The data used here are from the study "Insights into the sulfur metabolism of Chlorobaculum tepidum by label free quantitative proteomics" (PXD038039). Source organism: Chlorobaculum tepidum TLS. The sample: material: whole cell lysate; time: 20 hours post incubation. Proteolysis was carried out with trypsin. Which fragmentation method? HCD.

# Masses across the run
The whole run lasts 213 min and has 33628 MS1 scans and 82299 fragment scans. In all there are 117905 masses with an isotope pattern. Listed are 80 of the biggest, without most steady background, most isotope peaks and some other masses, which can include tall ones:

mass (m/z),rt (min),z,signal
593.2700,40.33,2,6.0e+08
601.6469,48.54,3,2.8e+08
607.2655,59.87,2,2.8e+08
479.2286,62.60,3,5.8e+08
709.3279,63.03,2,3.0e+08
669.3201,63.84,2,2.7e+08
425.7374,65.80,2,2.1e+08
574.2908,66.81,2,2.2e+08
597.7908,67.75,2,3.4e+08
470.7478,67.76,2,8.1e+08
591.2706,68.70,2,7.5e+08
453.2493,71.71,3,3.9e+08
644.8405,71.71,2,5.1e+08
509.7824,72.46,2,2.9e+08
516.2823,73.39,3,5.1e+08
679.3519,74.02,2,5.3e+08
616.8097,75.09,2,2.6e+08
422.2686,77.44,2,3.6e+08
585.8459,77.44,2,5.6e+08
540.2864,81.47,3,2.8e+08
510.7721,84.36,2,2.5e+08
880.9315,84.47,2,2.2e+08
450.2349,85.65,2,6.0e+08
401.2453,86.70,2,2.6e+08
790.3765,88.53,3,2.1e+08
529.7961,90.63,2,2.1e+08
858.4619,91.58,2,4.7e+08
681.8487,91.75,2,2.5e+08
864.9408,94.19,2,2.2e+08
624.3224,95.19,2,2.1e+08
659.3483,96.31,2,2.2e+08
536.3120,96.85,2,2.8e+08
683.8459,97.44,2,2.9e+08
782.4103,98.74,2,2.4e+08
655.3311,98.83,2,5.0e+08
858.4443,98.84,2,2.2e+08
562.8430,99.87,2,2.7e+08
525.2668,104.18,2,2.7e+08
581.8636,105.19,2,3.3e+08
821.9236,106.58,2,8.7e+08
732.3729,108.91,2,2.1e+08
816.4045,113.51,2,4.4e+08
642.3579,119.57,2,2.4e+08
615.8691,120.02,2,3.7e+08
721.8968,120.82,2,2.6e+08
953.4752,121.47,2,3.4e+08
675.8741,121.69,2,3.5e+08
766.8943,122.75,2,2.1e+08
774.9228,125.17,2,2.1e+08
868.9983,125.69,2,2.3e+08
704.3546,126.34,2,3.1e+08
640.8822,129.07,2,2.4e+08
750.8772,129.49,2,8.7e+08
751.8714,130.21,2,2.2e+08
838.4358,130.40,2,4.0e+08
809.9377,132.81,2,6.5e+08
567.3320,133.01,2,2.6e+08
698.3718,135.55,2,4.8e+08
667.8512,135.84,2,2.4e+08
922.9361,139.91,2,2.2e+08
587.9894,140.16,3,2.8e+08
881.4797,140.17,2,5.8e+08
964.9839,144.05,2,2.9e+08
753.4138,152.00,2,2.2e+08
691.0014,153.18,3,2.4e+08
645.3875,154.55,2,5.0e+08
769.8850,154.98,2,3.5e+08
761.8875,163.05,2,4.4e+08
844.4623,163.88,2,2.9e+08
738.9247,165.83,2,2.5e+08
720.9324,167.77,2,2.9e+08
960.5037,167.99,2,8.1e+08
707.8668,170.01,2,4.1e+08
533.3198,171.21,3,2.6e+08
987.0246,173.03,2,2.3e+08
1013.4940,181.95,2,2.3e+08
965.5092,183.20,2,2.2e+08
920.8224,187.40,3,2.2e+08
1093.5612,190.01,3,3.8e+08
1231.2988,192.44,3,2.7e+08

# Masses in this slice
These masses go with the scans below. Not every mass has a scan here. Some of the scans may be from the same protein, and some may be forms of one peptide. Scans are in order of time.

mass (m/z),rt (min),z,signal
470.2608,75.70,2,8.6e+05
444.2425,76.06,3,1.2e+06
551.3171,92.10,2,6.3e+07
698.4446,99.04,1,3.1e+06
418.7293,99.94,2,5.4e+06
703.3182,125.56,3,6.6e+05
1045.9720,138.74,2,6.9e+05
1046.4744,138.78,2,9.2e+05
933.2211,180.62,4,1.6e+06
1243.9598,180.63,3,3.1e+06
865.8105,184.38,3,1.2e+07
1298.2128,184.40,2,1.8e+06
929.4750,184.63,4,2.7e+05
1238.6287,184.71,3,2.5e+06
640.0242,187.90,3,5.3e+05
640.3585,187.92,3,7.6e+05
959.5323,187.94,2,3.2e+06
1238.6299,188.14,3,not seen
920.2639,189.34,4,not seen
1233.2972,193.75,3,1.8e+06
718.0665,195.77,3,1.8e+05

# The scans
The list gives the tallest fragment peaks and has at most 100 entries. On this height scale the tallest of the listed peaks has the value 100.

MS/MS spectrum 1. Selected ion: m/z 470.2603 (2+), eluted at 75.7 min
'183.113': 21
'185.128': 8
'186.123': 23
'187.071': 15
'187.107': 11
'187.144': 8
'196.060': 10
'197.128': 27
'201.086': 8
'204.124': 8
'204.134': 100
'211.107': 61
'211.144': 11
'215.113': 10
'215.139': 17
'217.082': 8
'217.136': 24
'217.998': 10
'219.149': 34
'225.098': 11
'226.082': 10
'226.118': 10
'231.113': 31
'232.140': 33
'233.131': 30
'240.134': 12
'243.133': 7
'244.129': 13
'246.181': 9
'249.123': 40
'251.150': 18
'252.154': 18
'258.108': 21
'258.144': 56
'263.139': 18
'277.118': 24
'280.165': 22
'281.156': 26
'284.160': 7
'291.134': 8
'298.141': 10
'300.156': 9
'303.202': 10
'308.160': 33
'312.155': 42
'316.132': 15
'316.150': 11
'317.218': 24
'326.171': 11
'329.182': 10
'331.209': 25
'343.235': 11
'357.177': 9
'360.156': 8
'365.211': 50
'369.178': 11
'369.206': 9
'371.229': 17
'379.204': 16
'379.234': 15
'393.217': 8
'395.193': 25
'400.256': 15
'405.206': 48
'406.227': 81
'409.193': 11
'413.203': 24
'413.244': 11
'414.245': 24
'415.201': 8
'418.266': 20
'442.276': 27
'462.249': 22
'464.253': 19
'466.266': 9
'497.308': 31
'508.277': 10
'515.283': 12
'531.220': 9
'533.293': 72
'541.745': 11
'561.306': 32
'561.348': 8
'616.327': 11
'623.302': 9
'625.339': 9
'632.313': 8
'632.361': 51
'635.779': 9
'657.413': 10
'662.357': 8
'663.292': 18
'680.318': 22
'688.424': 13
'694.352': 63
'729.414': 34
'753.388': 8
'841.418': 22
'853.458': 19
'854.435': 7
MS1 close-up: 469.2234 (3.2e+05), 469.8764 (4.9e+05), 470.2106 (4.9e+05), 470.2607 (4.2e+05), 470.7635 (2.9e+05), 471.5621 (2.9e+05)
Ranked matches:
1) LN(-nh3)PVDTIGK (prob. 75%)
Fragment ions:
183.113  a2
186.123  y2-H2O
187.107  y2-NH3
204.134  y2
211.107  b2
258.144  y5-H2O++
280.165  a3
291.134  b3-NH3
298.141  int(VDT-H2O)
308.160  b3
312.155  int(PVD)
316.150  int(VDT)
317.218  y3
365.211  y7++
400.256  y4-H2O
405.206  y8-NH3++
413.203  int(PVDT)
418.266  y4
515.283  y5-H2O
533.293  y5
623.302  b6
632.361  y6
729.414  y7

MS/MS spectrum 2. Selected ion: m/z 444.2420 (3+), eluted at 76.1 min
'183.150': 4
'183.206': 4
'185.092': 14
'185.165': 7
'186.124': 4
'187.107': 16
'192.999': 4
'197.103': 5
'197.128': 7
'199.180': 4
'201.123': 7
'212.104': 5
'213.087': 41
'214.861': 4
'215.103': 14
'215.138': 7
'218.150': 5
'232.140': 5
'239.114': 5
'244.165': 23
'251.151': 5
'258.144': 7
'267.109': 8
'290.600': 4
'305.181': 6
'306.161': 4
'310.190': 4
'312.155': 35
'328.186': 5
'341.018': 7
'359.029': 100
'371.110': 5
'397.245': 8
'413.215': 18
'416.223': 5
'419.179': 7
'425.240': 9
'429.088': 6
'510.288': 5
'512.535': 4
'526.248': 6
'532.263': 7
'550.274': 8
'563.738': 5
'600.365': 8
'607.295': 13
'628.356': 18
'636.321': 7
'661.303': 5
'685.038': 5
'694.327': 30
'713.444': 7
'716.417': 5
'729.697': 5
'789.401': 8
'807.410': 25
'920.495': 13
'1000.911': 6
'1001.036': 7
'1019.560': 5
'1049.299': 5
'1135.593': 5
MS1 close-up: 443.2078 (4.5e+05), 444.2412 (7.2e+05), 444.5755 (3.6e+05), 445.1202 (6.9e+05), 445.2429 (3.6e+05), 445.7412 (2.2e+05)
Ranked matches:
1) VPDVLLSGHHEK (prob. 99%)
Fragment ions:
197.128  b2
258.144  y2-H2O
312.155  b3
328.186  int(DVL)
413.215  y3
419.179  int(SGHH)
425.240  int(PDVL)
510.288  y9++
532.263  y4-H2O
550.274  y4
607.295  y5
694.327  y6
789.401  y7-H2O
807.410  y7
920.495  y8
1019.560  y9

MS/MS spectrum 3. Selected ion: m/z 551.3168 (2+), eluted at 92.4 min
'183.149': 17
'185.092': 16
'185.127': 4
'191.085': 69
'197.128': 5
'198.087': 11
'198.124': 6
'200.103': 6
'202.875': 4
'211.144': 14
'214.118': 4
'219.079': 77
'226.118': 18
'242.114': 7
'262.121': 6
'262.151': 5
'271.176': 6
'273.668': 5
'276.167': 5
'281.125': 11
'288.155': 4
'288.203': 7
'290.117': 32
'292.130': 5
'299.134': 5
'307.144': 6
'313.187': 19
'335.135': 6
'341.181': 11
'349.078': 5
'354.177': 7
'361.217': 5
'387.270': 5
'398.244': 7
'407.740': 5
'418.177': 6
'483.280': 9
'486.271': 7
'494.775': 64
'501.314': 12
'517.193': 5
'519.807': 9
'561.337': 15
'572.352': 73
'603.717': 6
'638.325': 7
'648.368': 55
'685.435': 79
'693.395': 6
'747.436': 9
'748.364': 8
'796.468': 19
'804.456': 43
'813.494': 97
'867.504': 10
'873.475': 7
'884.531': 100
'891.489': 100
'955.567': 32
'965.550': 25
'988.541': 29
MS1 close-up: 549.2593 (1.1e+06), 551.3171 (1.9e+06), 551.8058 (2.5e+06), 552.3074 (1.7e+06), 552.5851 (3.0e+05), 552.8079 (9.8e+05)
Ranked matches:
1) LPSGVSSIVSR (prob. 99%)
Fragment ions:
183.149  a2
211.144  b2
242.114  int(PSG)
262.151  y2
288.155  int(SSI)
341.181  int(PSGV)
361.217  y3
494.775  y10++
561.337  y5
648.368  y6
747.436  y7
804.456  y8
873.475  y9-H2O
891.489  y9
988.541  y10
Likely also present: M(ox)AAQIANVLR, 2+, precursor 551.81. Ions: b2 219.079, y2 288.203, b3 290.117, y3 387.270, b4 418.177, y4 501.314, y5 572.352, y6 685.435, y7 813.494, y8 884.531, y9 955.567

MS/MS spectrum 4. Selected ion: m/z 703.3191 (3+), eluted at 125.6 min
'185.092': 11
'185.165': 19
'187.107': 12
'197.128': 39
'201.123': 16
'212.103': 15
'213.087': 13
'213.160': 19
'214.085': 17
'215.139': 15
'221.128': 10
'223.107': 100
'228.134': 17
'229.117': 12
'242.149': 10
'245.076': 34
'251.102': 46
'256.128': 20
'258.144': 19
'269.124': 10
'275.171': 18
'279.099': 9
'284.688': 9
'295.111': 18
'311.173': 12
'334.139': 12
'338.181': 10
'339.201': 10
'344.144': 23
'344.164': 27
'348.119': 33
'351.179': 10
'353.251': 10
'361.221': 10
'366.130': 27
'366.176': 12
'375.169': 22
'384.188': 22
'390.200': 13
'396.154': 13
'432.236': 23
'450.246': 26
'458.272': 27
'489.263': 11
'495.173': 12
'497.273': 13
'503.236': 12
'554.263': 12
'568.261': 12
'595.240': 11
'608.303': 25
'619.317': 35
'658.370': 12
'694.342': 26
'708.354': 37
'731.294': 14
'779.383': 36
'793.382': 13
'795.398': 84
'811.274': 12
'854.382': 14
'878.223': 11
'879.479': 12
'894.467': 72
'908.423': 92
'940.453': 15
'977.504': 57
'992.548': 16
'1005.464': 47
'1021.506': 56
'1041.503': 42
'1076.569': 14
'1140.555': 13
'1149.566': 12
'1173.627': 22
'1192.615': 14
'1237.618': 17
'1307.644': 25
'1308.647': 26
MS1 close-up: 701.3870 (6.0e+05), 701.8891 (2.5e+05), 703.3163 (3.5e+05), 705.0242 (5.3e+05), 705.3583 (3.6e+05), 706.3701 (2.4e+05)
Ranked matches:
1) SYDEVIFM(ox)TPDGQAFDQK at M+1 (prob. 99%)
Fragment ions:
223.107  a2
251.102  b2
258.144  y2-NH3
275.171  y2
334.139  int(AFD)
344.144  int(DEV)
348.119  b3-H2O
366.130  b3
390.200  y3
495.173  b4
503.236  y9++
608.303  y5
793.382  y7
1005.464  y9

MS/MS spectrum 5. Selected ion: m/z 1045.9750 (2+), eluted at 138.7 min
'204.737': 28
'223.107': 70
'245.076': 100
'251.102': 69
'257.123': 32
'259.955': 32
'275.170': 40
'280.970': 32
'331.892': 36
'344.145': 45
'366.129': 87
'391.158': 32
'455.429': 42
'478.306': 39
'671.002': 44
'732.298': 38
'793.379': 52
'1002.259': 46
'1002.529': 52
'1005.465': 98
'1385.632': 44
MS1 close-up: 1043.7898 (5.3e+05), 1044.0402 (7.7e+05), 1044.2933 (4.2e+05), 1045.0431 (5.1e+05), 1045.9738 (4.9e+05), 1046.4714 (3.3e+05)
Ranked matches:
1) SYDEVIFMTPDGQAFDQK (prob. 90%)
Fragment ions:
223.107  a2
251.102  b2
257.123  int(GQA)
275.170  y2
344.145  int(DEV)
366.129  b3
391.158  int(FDQ)
793.379  y7
1005.465  y9

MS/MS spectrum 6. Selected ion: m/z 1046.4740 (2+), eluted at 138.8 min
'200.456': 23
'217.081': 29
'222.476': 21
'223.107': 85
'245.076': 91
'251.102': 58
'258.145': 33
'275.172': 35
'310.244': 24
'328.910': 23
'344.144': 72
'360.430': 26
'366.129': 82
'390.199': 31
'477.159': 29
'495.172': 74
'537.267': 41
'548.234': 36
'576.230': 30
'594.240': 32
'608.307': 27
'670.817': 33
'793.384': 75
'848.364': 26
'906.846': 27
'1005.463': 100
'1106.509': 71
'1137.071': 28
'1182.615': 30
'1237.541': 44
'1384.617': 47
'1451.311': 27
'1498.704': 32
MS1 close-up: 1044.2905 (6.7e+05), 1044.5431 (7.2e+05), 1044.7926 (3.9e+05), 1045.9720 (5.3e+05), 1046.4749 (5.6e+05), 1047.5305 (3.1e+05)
Ranked matches:
1) SYDEVIFMTPDGQAFDQK at M+1 (prob. 99%)
Fragment ions:
217.081  int(DE-CO)
223.107  a2
245.076  int(DE)
251.102  b2
258.145  y2-NH3
275.172  y2
344.144  int(DEV)
366.129  b3
390.199  y3
477.159  b4-H2O
495.172  b4
537.267  y4
576.230  b5-H2O
594.240  b5
608.307  y5
793.384  y7
1005.463  y9
1106.509  y10
1237.541  y11
1384.617  y12

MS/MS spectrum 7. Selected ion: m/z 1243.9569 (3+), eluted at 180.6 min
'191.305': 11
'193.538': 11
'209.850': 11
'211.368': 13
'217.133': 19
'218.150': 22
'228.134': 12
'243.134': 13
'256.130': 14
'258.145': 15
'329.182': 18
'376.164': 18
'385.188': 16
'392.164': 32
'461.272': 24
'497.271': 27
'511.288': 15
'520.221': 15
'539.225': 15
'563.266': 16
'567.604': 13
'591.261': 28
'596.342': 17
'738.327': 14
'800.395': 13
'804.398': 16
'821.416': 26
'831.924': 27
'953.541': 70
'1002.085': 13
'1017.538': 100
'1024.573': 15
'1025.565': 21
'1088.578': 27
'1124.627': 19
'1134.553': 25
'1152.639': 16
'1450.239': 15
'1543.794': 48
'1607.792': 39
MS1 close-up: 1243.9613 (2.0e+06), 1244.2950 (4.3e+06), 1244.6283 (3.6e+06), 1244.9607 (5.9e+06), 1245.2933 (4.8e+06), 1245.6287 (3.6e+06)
Ranked matches:
1) IASGLSPASQLVYNNFIEAFPFM(ox)QAPVNM(ox)VSGVAK (prob. 90%)
Fragment ions:
218.150  y2
228.134  int(GVA)
256.130  int(SPA)
258.145  int(SGL)
329.182  b4
376.164  int(NNF)
392.164  int(PFM(ox))
461.272  y5
497.271  int(PASQL)
511.288  b6-H2O
520.221  int(PFM(ox)Q)
539.225  int(YNNF)
591.261  int(PFM(ox)QA)
596.342  int(PASQLV)
804.398  y15++
821.416  y8
953.541  y10-CH4SO
1017.538  y10
1024.573  y11-CH4SO
1025.565  b11
1088.578  y11
1124.627  b12
1152.639  y12-CH4SO
1543.794  y15-CH4SO
1607.792  y15

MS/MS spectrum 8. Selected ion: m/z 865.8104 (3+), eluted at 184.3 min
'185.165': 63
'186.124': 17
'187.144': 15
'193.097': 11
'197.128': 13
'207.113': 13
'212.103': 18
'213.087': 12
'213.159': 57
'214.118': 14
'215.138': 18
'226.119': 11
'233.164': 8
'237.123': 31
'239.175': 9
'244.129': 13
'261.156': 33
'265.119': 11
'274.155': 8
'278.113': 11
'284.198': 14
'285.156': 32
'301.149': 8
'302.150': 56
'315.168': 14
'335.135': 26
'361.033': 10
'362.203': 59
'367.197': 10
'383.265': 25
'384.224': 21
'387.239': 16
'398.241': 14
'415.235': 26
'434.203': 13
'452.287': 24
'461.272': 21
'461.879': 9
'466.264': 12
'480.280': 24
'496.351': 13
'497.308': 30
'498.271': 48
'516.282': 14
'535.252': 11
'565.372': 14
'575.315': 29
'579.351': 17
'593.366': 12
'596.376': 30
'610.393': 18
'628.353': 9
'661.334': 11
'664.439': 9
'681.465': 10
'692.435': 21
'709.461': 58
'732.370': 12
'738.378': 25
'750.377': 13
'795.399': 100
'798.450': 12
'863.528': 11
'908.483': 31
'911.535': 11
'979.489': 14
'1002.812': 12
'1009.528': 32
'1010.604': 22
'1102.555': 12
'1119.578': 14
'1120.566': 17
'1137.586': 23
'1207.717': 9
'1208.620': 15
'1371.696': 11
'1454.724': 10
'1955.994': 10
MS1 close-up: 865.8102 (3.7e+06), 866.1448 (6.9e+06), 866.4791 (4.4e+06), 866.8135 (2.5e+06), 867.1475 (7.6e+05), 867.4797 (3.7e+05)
Ranked matches:
1) IVLGLNVPGFITYAQTIGYNVTNK (prob. 99%)
Fragment ions:
185.165  a2
186.124  int(NV-CO)
187.144  int(IT-CO)
197.128  int(VP)
213.159  b2
214.118  int(NV)
215.138  int(IT)
237.123  int(TY-CO)
244.129  y2-NH3
261.156  y2
265.119  int(TY)
278.113  int(YN)
284.198  int(LGL)
285.156  int(GLN)
301.149  int(AQT)
302.150  int(PGF)
315.168  int(NVT)
335.135  int(GYN)
362.203  y3
383.265  b4
384.224  int(GLNV)
398.241  int(LGLN)
415.235  int(PGFI)
434.203  int(GYNV)
461.272  y4
496.351  b5
516.282  int(PGFIT)
575.315  y5
593.366  b6-NH3
610.393  b6
681.465  a7
692.435  b7-NH3
709.461  b7
738.378  y6
795.399  y7
863.528  b9
908.483  y8
1009.528  y9
1010.604  b10
1119.578  y10-H2O
1120.566  y10-NH3
1137.586  y10
1207.717  b12-NH3
1208.620  y11
1371.696  y12
1454.724  y13-H2O

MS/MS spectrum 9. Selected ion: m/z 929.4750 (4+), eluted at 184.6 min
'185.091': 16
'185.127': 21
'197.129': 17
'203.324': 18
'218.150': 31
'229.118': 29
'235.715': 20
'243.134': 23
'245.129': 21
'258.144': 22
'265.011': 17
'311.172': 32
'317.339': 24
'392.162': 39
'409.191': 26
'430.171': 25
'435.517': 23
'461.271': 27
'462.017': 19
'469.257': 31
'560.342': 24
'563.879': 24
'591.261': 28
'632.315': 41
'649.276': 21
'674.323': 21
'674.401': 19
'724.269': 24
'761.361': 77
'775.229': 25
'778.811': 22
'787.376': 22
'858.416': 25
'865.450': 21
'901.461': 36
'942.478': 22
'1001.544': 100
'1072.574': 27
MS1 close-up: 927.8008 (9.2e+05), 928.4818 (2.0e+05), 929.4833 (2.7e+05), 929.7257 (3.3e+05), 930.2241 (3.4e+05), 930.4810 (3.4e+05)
Ranked matches:
1) IASGLSPASQLVYNNFIEAFPFM(ox)QAPVNMVSGVAK at M+1 (prob. 55%)
Fragment ions:
185.127  b2
218.150  y2
258.144  int(SGL)
311.172  b4-H2O
392.162  int(PFM(ox))
461.271  y5
560.342  y6
591.261  int(PFM(ox)QA)
1001.544  y10
1072.574  y11

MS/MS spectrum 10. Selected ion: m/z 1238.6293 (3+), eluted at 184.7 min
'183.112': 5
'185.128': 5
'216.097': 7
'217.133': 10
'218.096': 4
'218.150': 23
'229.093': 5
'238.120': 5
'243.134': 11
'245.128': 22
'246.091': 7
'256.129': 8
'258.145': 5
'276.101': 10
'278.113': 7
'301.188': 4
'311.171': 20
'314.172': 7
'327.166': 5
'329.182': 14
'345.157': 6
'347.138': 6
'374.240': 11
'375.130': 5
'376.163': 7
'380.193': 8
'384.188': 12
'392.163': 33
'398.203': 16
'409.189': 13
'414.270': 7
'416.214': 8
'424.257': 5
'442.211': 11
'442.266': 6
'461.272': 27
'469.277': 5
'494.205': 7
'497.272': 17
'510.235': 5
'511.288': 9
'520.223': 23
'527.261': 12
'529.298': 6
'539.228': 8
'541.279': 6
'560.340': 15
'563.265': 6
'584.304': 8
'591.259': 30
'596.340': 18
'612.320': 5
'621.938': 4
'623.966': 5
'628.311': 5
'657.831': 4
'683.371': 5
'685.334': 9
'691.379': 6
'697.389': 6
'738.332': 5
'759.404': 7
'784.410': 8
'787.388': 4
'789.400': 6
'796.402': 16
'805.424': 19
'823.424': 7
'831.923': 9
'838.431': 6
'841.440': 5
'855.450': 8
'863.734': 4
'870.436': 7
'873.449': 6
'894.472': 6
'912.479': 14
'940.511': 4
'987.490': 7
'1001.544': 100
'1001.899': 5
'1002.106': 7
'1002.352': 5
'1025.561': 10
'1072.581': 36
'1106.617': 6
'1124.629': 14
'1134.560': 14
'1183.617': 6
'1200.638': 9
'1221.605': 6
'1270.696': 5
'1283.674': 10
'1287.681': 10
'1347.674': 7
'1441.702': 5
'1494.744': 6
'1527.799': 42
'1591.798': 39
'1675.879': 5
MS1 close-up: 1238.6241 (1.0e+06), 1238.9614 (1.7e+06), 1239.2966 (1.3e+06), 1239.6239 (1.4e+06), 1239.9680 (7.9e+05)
Compared with scan 7, the neutral mass is about 15.98 Da lighter. Shared peaks include that scan's b4, b11, b12, y2 and y5. Shifted by that mass, divided by the ion's charge: that scan's y8 to 805.424, y10 to 1001.544, y11 to 1072.581, y15 to 1591.798, y15++ to 796.402.
Ranked matches:
1) IASGLSPASQLVYNNFIEAFPFM(ox)QAPVNMVSGVAK (prob. 99%)
Fragment ions:
185.128  b2
216.097  int(SQ)
217.133  int(FP-CO)
218.096  int(NM-CO)
218.150  y2
229.093  int(NN)
238.120  int(SPA-H2O)
243.134  int(IE)
245.128  int(FP)
246.091  int(NM)
256.129  int(SPA)
258.145  int(SGL)
276.101  int(M(ox)Q)
278.113  int(YN)
301.188  a4
311.171  b4-H2O
314.172  int(IEA)
329.182  b4
345.157  int(VNM)
347.138  int(M(ox)QA)
374.240  y4
376.163  int(NNF)
384.188  int(PASQ)
392.163  int(PFM(ox))
414.270  a5
424.257  b5-H2O
442.211  int(PVNM)
442.266  b5
461.272  y5
494.205  int(FM(ox)QA)
497.272  int(PASQL)
511.288  b6-H2O
520.223  int(PFM(ox)Q)
529.298  b6
539.228  int(YNNF)
541.279  int(PVNMV)
560.340  y6
591.259  int(PFM(ox)QA)
596.340  int(PASQLV)
628.311  int(PVNMVS)
691.379  y7
697.389  b8
796.402  y15++
805.424  y8
894.472  b10-H2O
912.479  b10
1001.544  y10
1025.561  b11
1072.581  y11
1106.617  b12-H2O
1124.629  b12
1183.617  y12-NH3
1200.638  y12
1283.674  y13-CH4SO
1347.674  y13
1494.744  y14
1527.799  y15-CH4SO
1591.798  y15

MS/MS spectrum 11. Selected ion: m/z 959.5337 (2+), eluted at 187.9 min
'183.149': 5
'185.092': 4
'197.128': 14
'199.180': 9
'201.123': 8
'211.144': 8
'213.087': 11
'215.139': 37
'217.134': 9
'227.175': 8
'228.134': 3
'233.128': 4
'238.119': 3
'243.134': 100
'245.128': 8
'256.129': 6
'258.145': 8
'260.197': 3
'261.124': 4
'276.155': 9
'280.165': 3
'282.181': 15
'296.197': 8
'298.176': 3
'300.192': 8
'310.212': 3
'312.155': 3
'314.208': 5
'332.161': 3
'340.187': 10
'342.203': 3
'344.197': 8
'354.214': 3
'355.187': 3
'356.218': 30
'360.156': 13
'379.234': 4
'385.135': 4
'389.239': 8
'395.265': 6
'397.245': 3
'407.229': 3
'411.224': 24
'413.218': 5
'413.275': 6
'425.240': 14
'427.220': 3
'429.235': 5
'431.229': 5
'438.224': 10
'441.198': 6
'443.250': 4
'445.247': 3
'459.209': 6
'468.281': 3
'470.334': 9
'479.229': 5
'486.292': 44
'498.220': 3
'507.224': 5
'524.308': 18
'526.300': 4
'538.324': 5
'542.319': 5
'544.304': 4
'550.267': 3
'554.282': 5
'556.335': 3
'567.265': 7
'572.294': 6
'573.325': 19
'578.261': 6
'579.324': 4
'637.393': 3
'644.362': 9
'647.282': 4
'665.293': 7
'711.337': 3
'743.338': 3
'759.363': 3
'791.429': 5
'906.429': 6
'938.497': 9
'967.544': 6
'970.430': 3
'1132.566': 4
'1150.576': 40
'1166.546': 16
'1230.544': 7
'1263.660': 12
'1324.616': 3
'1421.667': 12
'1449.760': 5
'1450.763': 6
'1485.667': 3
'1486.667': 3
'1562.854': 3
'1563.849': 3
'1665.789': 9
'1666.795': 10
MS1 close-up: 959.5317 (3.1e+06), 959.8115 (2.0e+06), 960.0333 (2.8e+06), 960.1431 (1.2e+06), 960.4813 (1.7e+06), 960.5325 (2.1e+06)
Ranked matches:
1) IEIISVIPDFFASPLEK (prob. 99%)
Fragment ions:
183.149  int(IP-CO)
185.092  int(SP)
199.180  int(II-CO)
201.123  int(IS)
211.144  int(IP)
213.087  int(PD)
215.139  a2
227.175  int(II)
238.119  int(ASP-H2O)
243.134  b2
256.129  int(ASP)
258.145  y2-H2O
276.155  y2
280.165  int(SPL-H2O)
282.181  int(ISV-H2O)
296.197  int(IIS-H2O)
298.176  int(SPL)
300.192  int(ISV)
310.212  int(VIP)
314.208  int(IIS)
340.187  int(PLE)
356.218  b3
360.156  int(PDF)
389.239  y3
397.245  int(SVIP)
413.275  int(IISV)
425.240  int(VIPD)
427.220  int(SPLE)
443.250  int(EIIS)
468.281  y4-H2O
486.292  y4
507.224  int(PDFF)
538.324  b5-H2O
556.335  b5
573.325  y5
578.261  int(PDFFA)
637.393  b6-H2O
644.362  y6
665.293  int(PDFFAS)
791.429  y7
938.497  y8
1132.566  y10-H2O
1150.576  y10
1263.660  y11
1449.760  y13
1450.763  y13 iso1
1562.854  y14
1563.849  y14 iso1

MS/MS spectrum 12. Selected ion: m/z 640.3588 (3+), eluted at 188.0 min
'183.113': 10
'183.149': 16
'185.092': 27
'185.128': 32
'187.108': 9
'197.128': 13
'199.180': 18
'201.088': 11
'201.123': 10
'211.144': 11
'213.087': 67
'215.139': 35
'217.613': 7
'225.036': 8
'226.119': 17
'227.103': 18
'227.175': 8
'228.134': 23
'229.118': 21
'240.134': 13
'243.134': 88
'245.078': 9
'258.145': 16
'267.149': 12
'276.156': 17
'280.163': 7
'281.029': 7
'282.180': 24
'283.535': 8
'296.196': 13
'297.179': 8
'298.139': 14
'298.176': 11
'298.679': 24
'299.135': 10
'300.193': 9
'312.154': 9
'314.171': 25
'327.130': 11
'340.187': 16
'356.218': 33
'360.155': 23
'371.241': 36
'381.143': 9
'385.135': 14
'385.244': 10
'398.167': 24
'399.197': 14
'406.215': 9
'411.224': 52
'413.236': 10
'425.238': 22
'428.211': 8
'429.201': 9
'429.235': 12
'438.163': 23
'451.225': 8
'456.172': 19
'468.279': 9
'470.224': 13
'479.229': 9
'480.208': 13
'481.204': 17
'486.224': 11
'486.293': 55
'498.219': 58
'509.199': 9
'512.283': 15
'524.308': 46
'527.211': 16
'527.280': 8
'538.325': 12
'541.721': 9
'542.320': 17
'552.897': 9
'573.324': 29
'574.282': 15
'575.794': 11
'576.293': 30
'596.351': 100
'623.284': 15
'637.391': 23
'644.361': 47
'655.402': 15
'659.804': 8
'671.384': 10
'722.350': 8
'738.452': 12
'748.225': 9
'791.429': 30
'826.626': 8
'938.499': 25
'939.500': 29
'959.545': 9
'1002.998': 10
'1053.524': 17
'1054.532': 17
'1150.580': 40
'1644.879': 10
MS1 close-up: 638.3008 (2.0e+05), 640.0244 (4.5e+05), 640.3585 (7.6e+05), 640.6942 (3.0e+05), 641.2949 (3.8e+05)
Ranked matches:
1) IEIISVIPDFFASPLEK at M+1 (prob. 99%)
Fragment ions:
215.139  a2
243.134  b2
258.145  y2-H2O
276.156  y2
280.163  int(SPL-H2O)
282.180  int(ISV-H2O)
298.176  int(SPL)
300.193  int(ISV)
314.171  y6-NH3++
340.187  int(PLE)
356.218  b3
360.155  int(PDF)
425.238  int(VIPD)
468.279  y4-H2O
486.293  y4
538.325  b5-H2O
573.324  y5
575.794  y10++
576.293  y10++ iso1
637.391  b6-H2O
644.361  y6
655.402  b6
791.429  y7
938.499  y8
939.500  y8 iso1
1053.524  y9
1054.532  y9 iso1
1150.580  y10

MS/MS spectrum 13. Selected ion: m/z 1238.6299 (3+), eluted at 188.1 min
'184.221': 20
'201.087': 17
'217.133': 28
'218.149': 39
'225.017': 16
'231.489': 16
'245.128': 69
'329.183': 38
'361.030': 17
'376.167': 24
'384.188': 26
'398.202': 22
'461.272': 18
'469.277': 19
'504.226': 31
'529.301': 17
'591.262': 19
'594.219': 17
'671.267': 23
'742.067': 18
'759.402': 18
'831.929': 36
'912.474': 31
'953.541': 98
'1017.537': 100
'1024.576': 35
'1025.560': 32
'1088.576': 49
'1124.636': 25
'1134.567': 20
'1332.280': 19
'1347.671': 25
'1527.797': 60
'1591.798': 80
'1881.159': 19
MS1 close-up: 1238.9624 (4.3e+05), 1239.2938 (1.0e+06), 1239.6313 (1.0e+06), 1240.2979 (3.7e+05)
The same precursor as scan 10, but 3 min later. A modification may sit on another residue here, which would move the fragments between the two sites. Recurring here: that scan's b6, b10, b11, b12, y2, y5, y13 and y15.
Ranked matches:
1) IASGLSPASQLVYNNFIEAFPFMQAPVNM(ox)VSGVAK (prob. 90%)
Fragment ions:
218.149  y2
329.183  b4
376.167  int(PFM)
384.188  int(PASQ)
461.272  y5
504.226  int(PFMQ)
529.301  b6
912.474  b10
953.541  y10-CH4SO
1017.537  y10
1024.576  y11-CH4SO
1025.560  b11
1088.576  y11
1124.636  b12
1347.671  y13
1527.797  y15-CH4SO
1591.798  y15

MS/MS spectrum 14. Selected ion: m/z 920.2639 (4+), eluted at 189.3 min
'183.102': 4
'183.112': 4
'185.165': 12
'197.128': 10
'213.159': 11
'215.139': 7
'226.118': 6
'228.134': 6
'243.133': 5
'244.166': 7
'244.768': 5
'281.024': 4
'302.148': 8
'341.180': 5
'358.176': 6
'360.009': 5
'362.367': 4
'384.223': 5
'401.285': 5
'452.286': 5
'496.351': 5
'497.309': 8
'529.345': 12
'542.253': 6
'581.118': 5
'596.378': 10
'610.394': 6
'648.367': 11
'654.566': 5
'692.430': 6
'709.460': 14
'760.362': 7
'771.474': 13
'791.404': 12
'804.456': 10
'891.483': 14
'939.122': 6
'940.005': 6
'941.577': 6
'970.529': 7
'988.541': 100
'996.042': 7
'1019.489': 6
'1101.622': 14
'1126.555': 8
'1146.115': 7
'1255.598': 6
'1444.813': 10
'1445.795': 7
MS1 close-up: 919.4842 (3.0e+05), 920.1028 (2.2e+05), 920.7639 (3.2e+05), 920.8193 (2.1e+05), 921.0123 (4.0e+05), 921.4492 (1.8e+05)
Relative to scan 8, this peptide measures about 1082.62 Da heavier. Shared peaks include scan 8's b2, b5, b6 and b7. Moved by the same mass: scan 8's y3 to 1444.813 (y14 here).
Ranked matches:
1) IVLGLNVPGFITYAQTIGYNVTNKLPSGVSSIVSR (prob. 90%)
Fragment ions:
185.165  a2
197.128  int(VP)
213.159  b2
215.139  int(IT)
228.134  int(LN)
302.148  int(PGF)
341.180  int(PSGV)
384.223  int(GLNV)
496.351  b5
610.394  b6
648.367  y6
692.430  b7-NH3
709.460  b7
804.456  y8
891.483  y9
970.529  y10-H2O
988.541  y10
996.042  y19++
1101.622  y11
1146.115  y22++
1444.813  y14

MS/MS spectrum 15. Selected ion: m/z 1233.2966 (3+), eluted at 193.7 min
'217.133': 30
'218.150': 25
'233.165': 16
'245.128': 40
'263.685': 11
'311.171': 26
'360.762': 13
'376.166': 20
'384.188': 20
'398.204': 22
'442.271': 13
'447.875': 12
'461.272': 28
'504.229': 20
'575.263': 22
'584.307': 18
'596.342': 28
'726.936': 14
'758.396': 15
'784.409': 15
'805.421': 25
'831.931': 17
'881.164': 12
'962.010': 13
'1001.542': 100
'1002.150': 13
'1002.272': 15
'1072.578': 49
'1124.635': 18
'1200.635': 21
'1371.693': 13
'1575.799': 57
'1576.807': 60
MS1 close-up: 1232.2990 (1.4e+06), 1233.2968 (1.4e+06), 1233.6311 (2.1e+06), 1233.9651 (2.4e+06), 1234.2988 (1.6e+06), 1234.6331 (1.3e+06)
Compared with scan 10, the neutral mass is about 16.00 Da lighter. Shared peaks include scan 10's b5, b12, y2, y5, y8, y10, y11 and y12. Shifted by that mass: that scan's y15 to 1575.799.
Ranked matches:
1) IASGLSPASQLVYNNFIEAFPFMQAPVNMVSGVAK (prob. 90%)
Fragment ions:
217.133  int(FP-CO)
218.150  y2
245.128  int(FP)
311.171  b4-H2O
376.166  int(PFM)
384.188  int(PASQ)
442.271  b5
461.272  y5
504.229  int(PFMQ)
575.263  int(PFMQA)
596.342  int(PASQLV)
784.409  b9
805.421  y8
1001.542  y10
1072.578  y11
1124.635  b12
1200.635  y12
1575.799  y15
1576.807  y29-NH3++

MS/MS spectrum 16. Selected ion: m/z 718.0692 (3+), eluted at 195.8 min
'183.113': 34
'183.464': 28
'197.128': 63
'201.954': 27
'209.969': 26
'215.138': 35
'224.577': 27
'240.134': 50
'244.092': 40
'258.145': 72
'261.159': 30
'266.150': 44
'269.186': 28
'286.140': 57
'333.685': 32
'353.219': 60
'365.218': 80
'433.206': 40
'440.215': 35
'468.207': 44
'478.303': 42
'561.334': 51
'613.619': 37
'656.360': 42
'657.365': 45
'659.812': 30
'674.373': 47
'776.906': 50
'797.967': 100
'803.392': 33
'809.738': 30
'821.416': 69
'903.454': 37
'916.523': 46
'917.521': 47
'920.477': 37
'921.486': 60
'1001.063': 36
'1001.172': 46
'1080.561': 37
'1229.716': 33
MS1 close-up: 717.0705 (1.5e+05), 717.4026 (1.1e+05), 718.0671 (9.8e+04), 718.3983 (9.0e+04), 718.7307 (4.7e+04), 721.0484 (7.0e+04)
Ranked matches: unassigned

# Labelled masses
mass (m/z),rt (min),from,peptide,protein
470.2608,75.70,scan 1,LN(-nh3)PVDTIGK (uncertain),"csmJ, if the peptide is right"
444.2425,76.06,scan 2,VPDVLLSGHHEK,trmD
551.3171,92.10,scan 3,LPSGVSSIVSR,csmJ
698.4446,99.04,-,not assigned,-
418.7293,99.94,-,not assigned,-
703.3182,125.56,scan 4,SYDEVIFM(ox)TPDGQAFDQK at M+1,trmD
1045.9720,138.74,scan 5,SYDEVIFMTPDGQAFDQK,trmD
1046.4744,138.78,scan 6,SYDEVIFMTPDGQAFDQK at M+1,trmD
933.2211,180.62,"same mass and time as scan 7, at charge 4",IASGLSPASQLVYNNFIEAFPFM(ox)QAPVNM(ox)VSGVAK,csmJ
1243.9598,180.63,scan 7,IASGLSPASQLVYNNFIEAFPFM(ox)QAPVNM(ox)VSGVAK,csmJ
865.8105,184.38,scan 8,IVLGLNVPGFITYAQTIGYNVTNK,csmJ
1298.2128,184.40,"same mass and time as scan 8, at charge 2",IVLGLNVPGFITYAQTIGYNVTNK,csmJ
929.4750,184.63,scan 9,IASGLSPASQLVYNNFIEAFPFM(ox)QAPVNMVSGVAK at M+1 (uncertain),"csmJ, if the peptide is right"
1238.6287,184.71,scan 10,IASGLSPASQLVYNNFIEAFPFM(ox)QAPVNMVSGVAK,csmJ
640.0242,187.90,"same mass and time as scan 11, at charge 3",IEIISVIPDFFASPLEK,trmD
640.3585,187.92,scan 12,IEIISVIPDFFASPLEK at M+1,trmD
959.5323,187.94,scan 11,IEIISVIPDFFASPLEK,trmD
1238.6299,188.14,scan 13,IASGLSPASQLVYNNFIEAFPFMQAPVNM(ox)VSGVAK,csmJ
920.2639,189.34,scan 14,IVLGLNVPGFITYAQTIGYNVTNKLPSGVSSIVSR,csmJ
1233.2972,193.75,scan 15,IASGLSPASQLVYNNFIEAFPFMQAPVNMVSGVAK,csmJ
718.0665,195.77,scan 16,not assigned,-

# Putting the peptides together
- Scans 2, 4, 5, 6, 11 and 12: 3 peptides of tRNA (guanine-N(1)-)-methyltransferase (trmD, Q8KD90). These scans cover residues 3-19, 79-96 and 191-202 of its 230 residues.
- Scans 3, 7, 8, 10, 13, 14 and 15: 4 peptides of Chlorosome protein J (csmJ, O68983). These scans cover residues 99-133 and 148-182 of its 225 residues. Scans 1 and 9 may belong here too.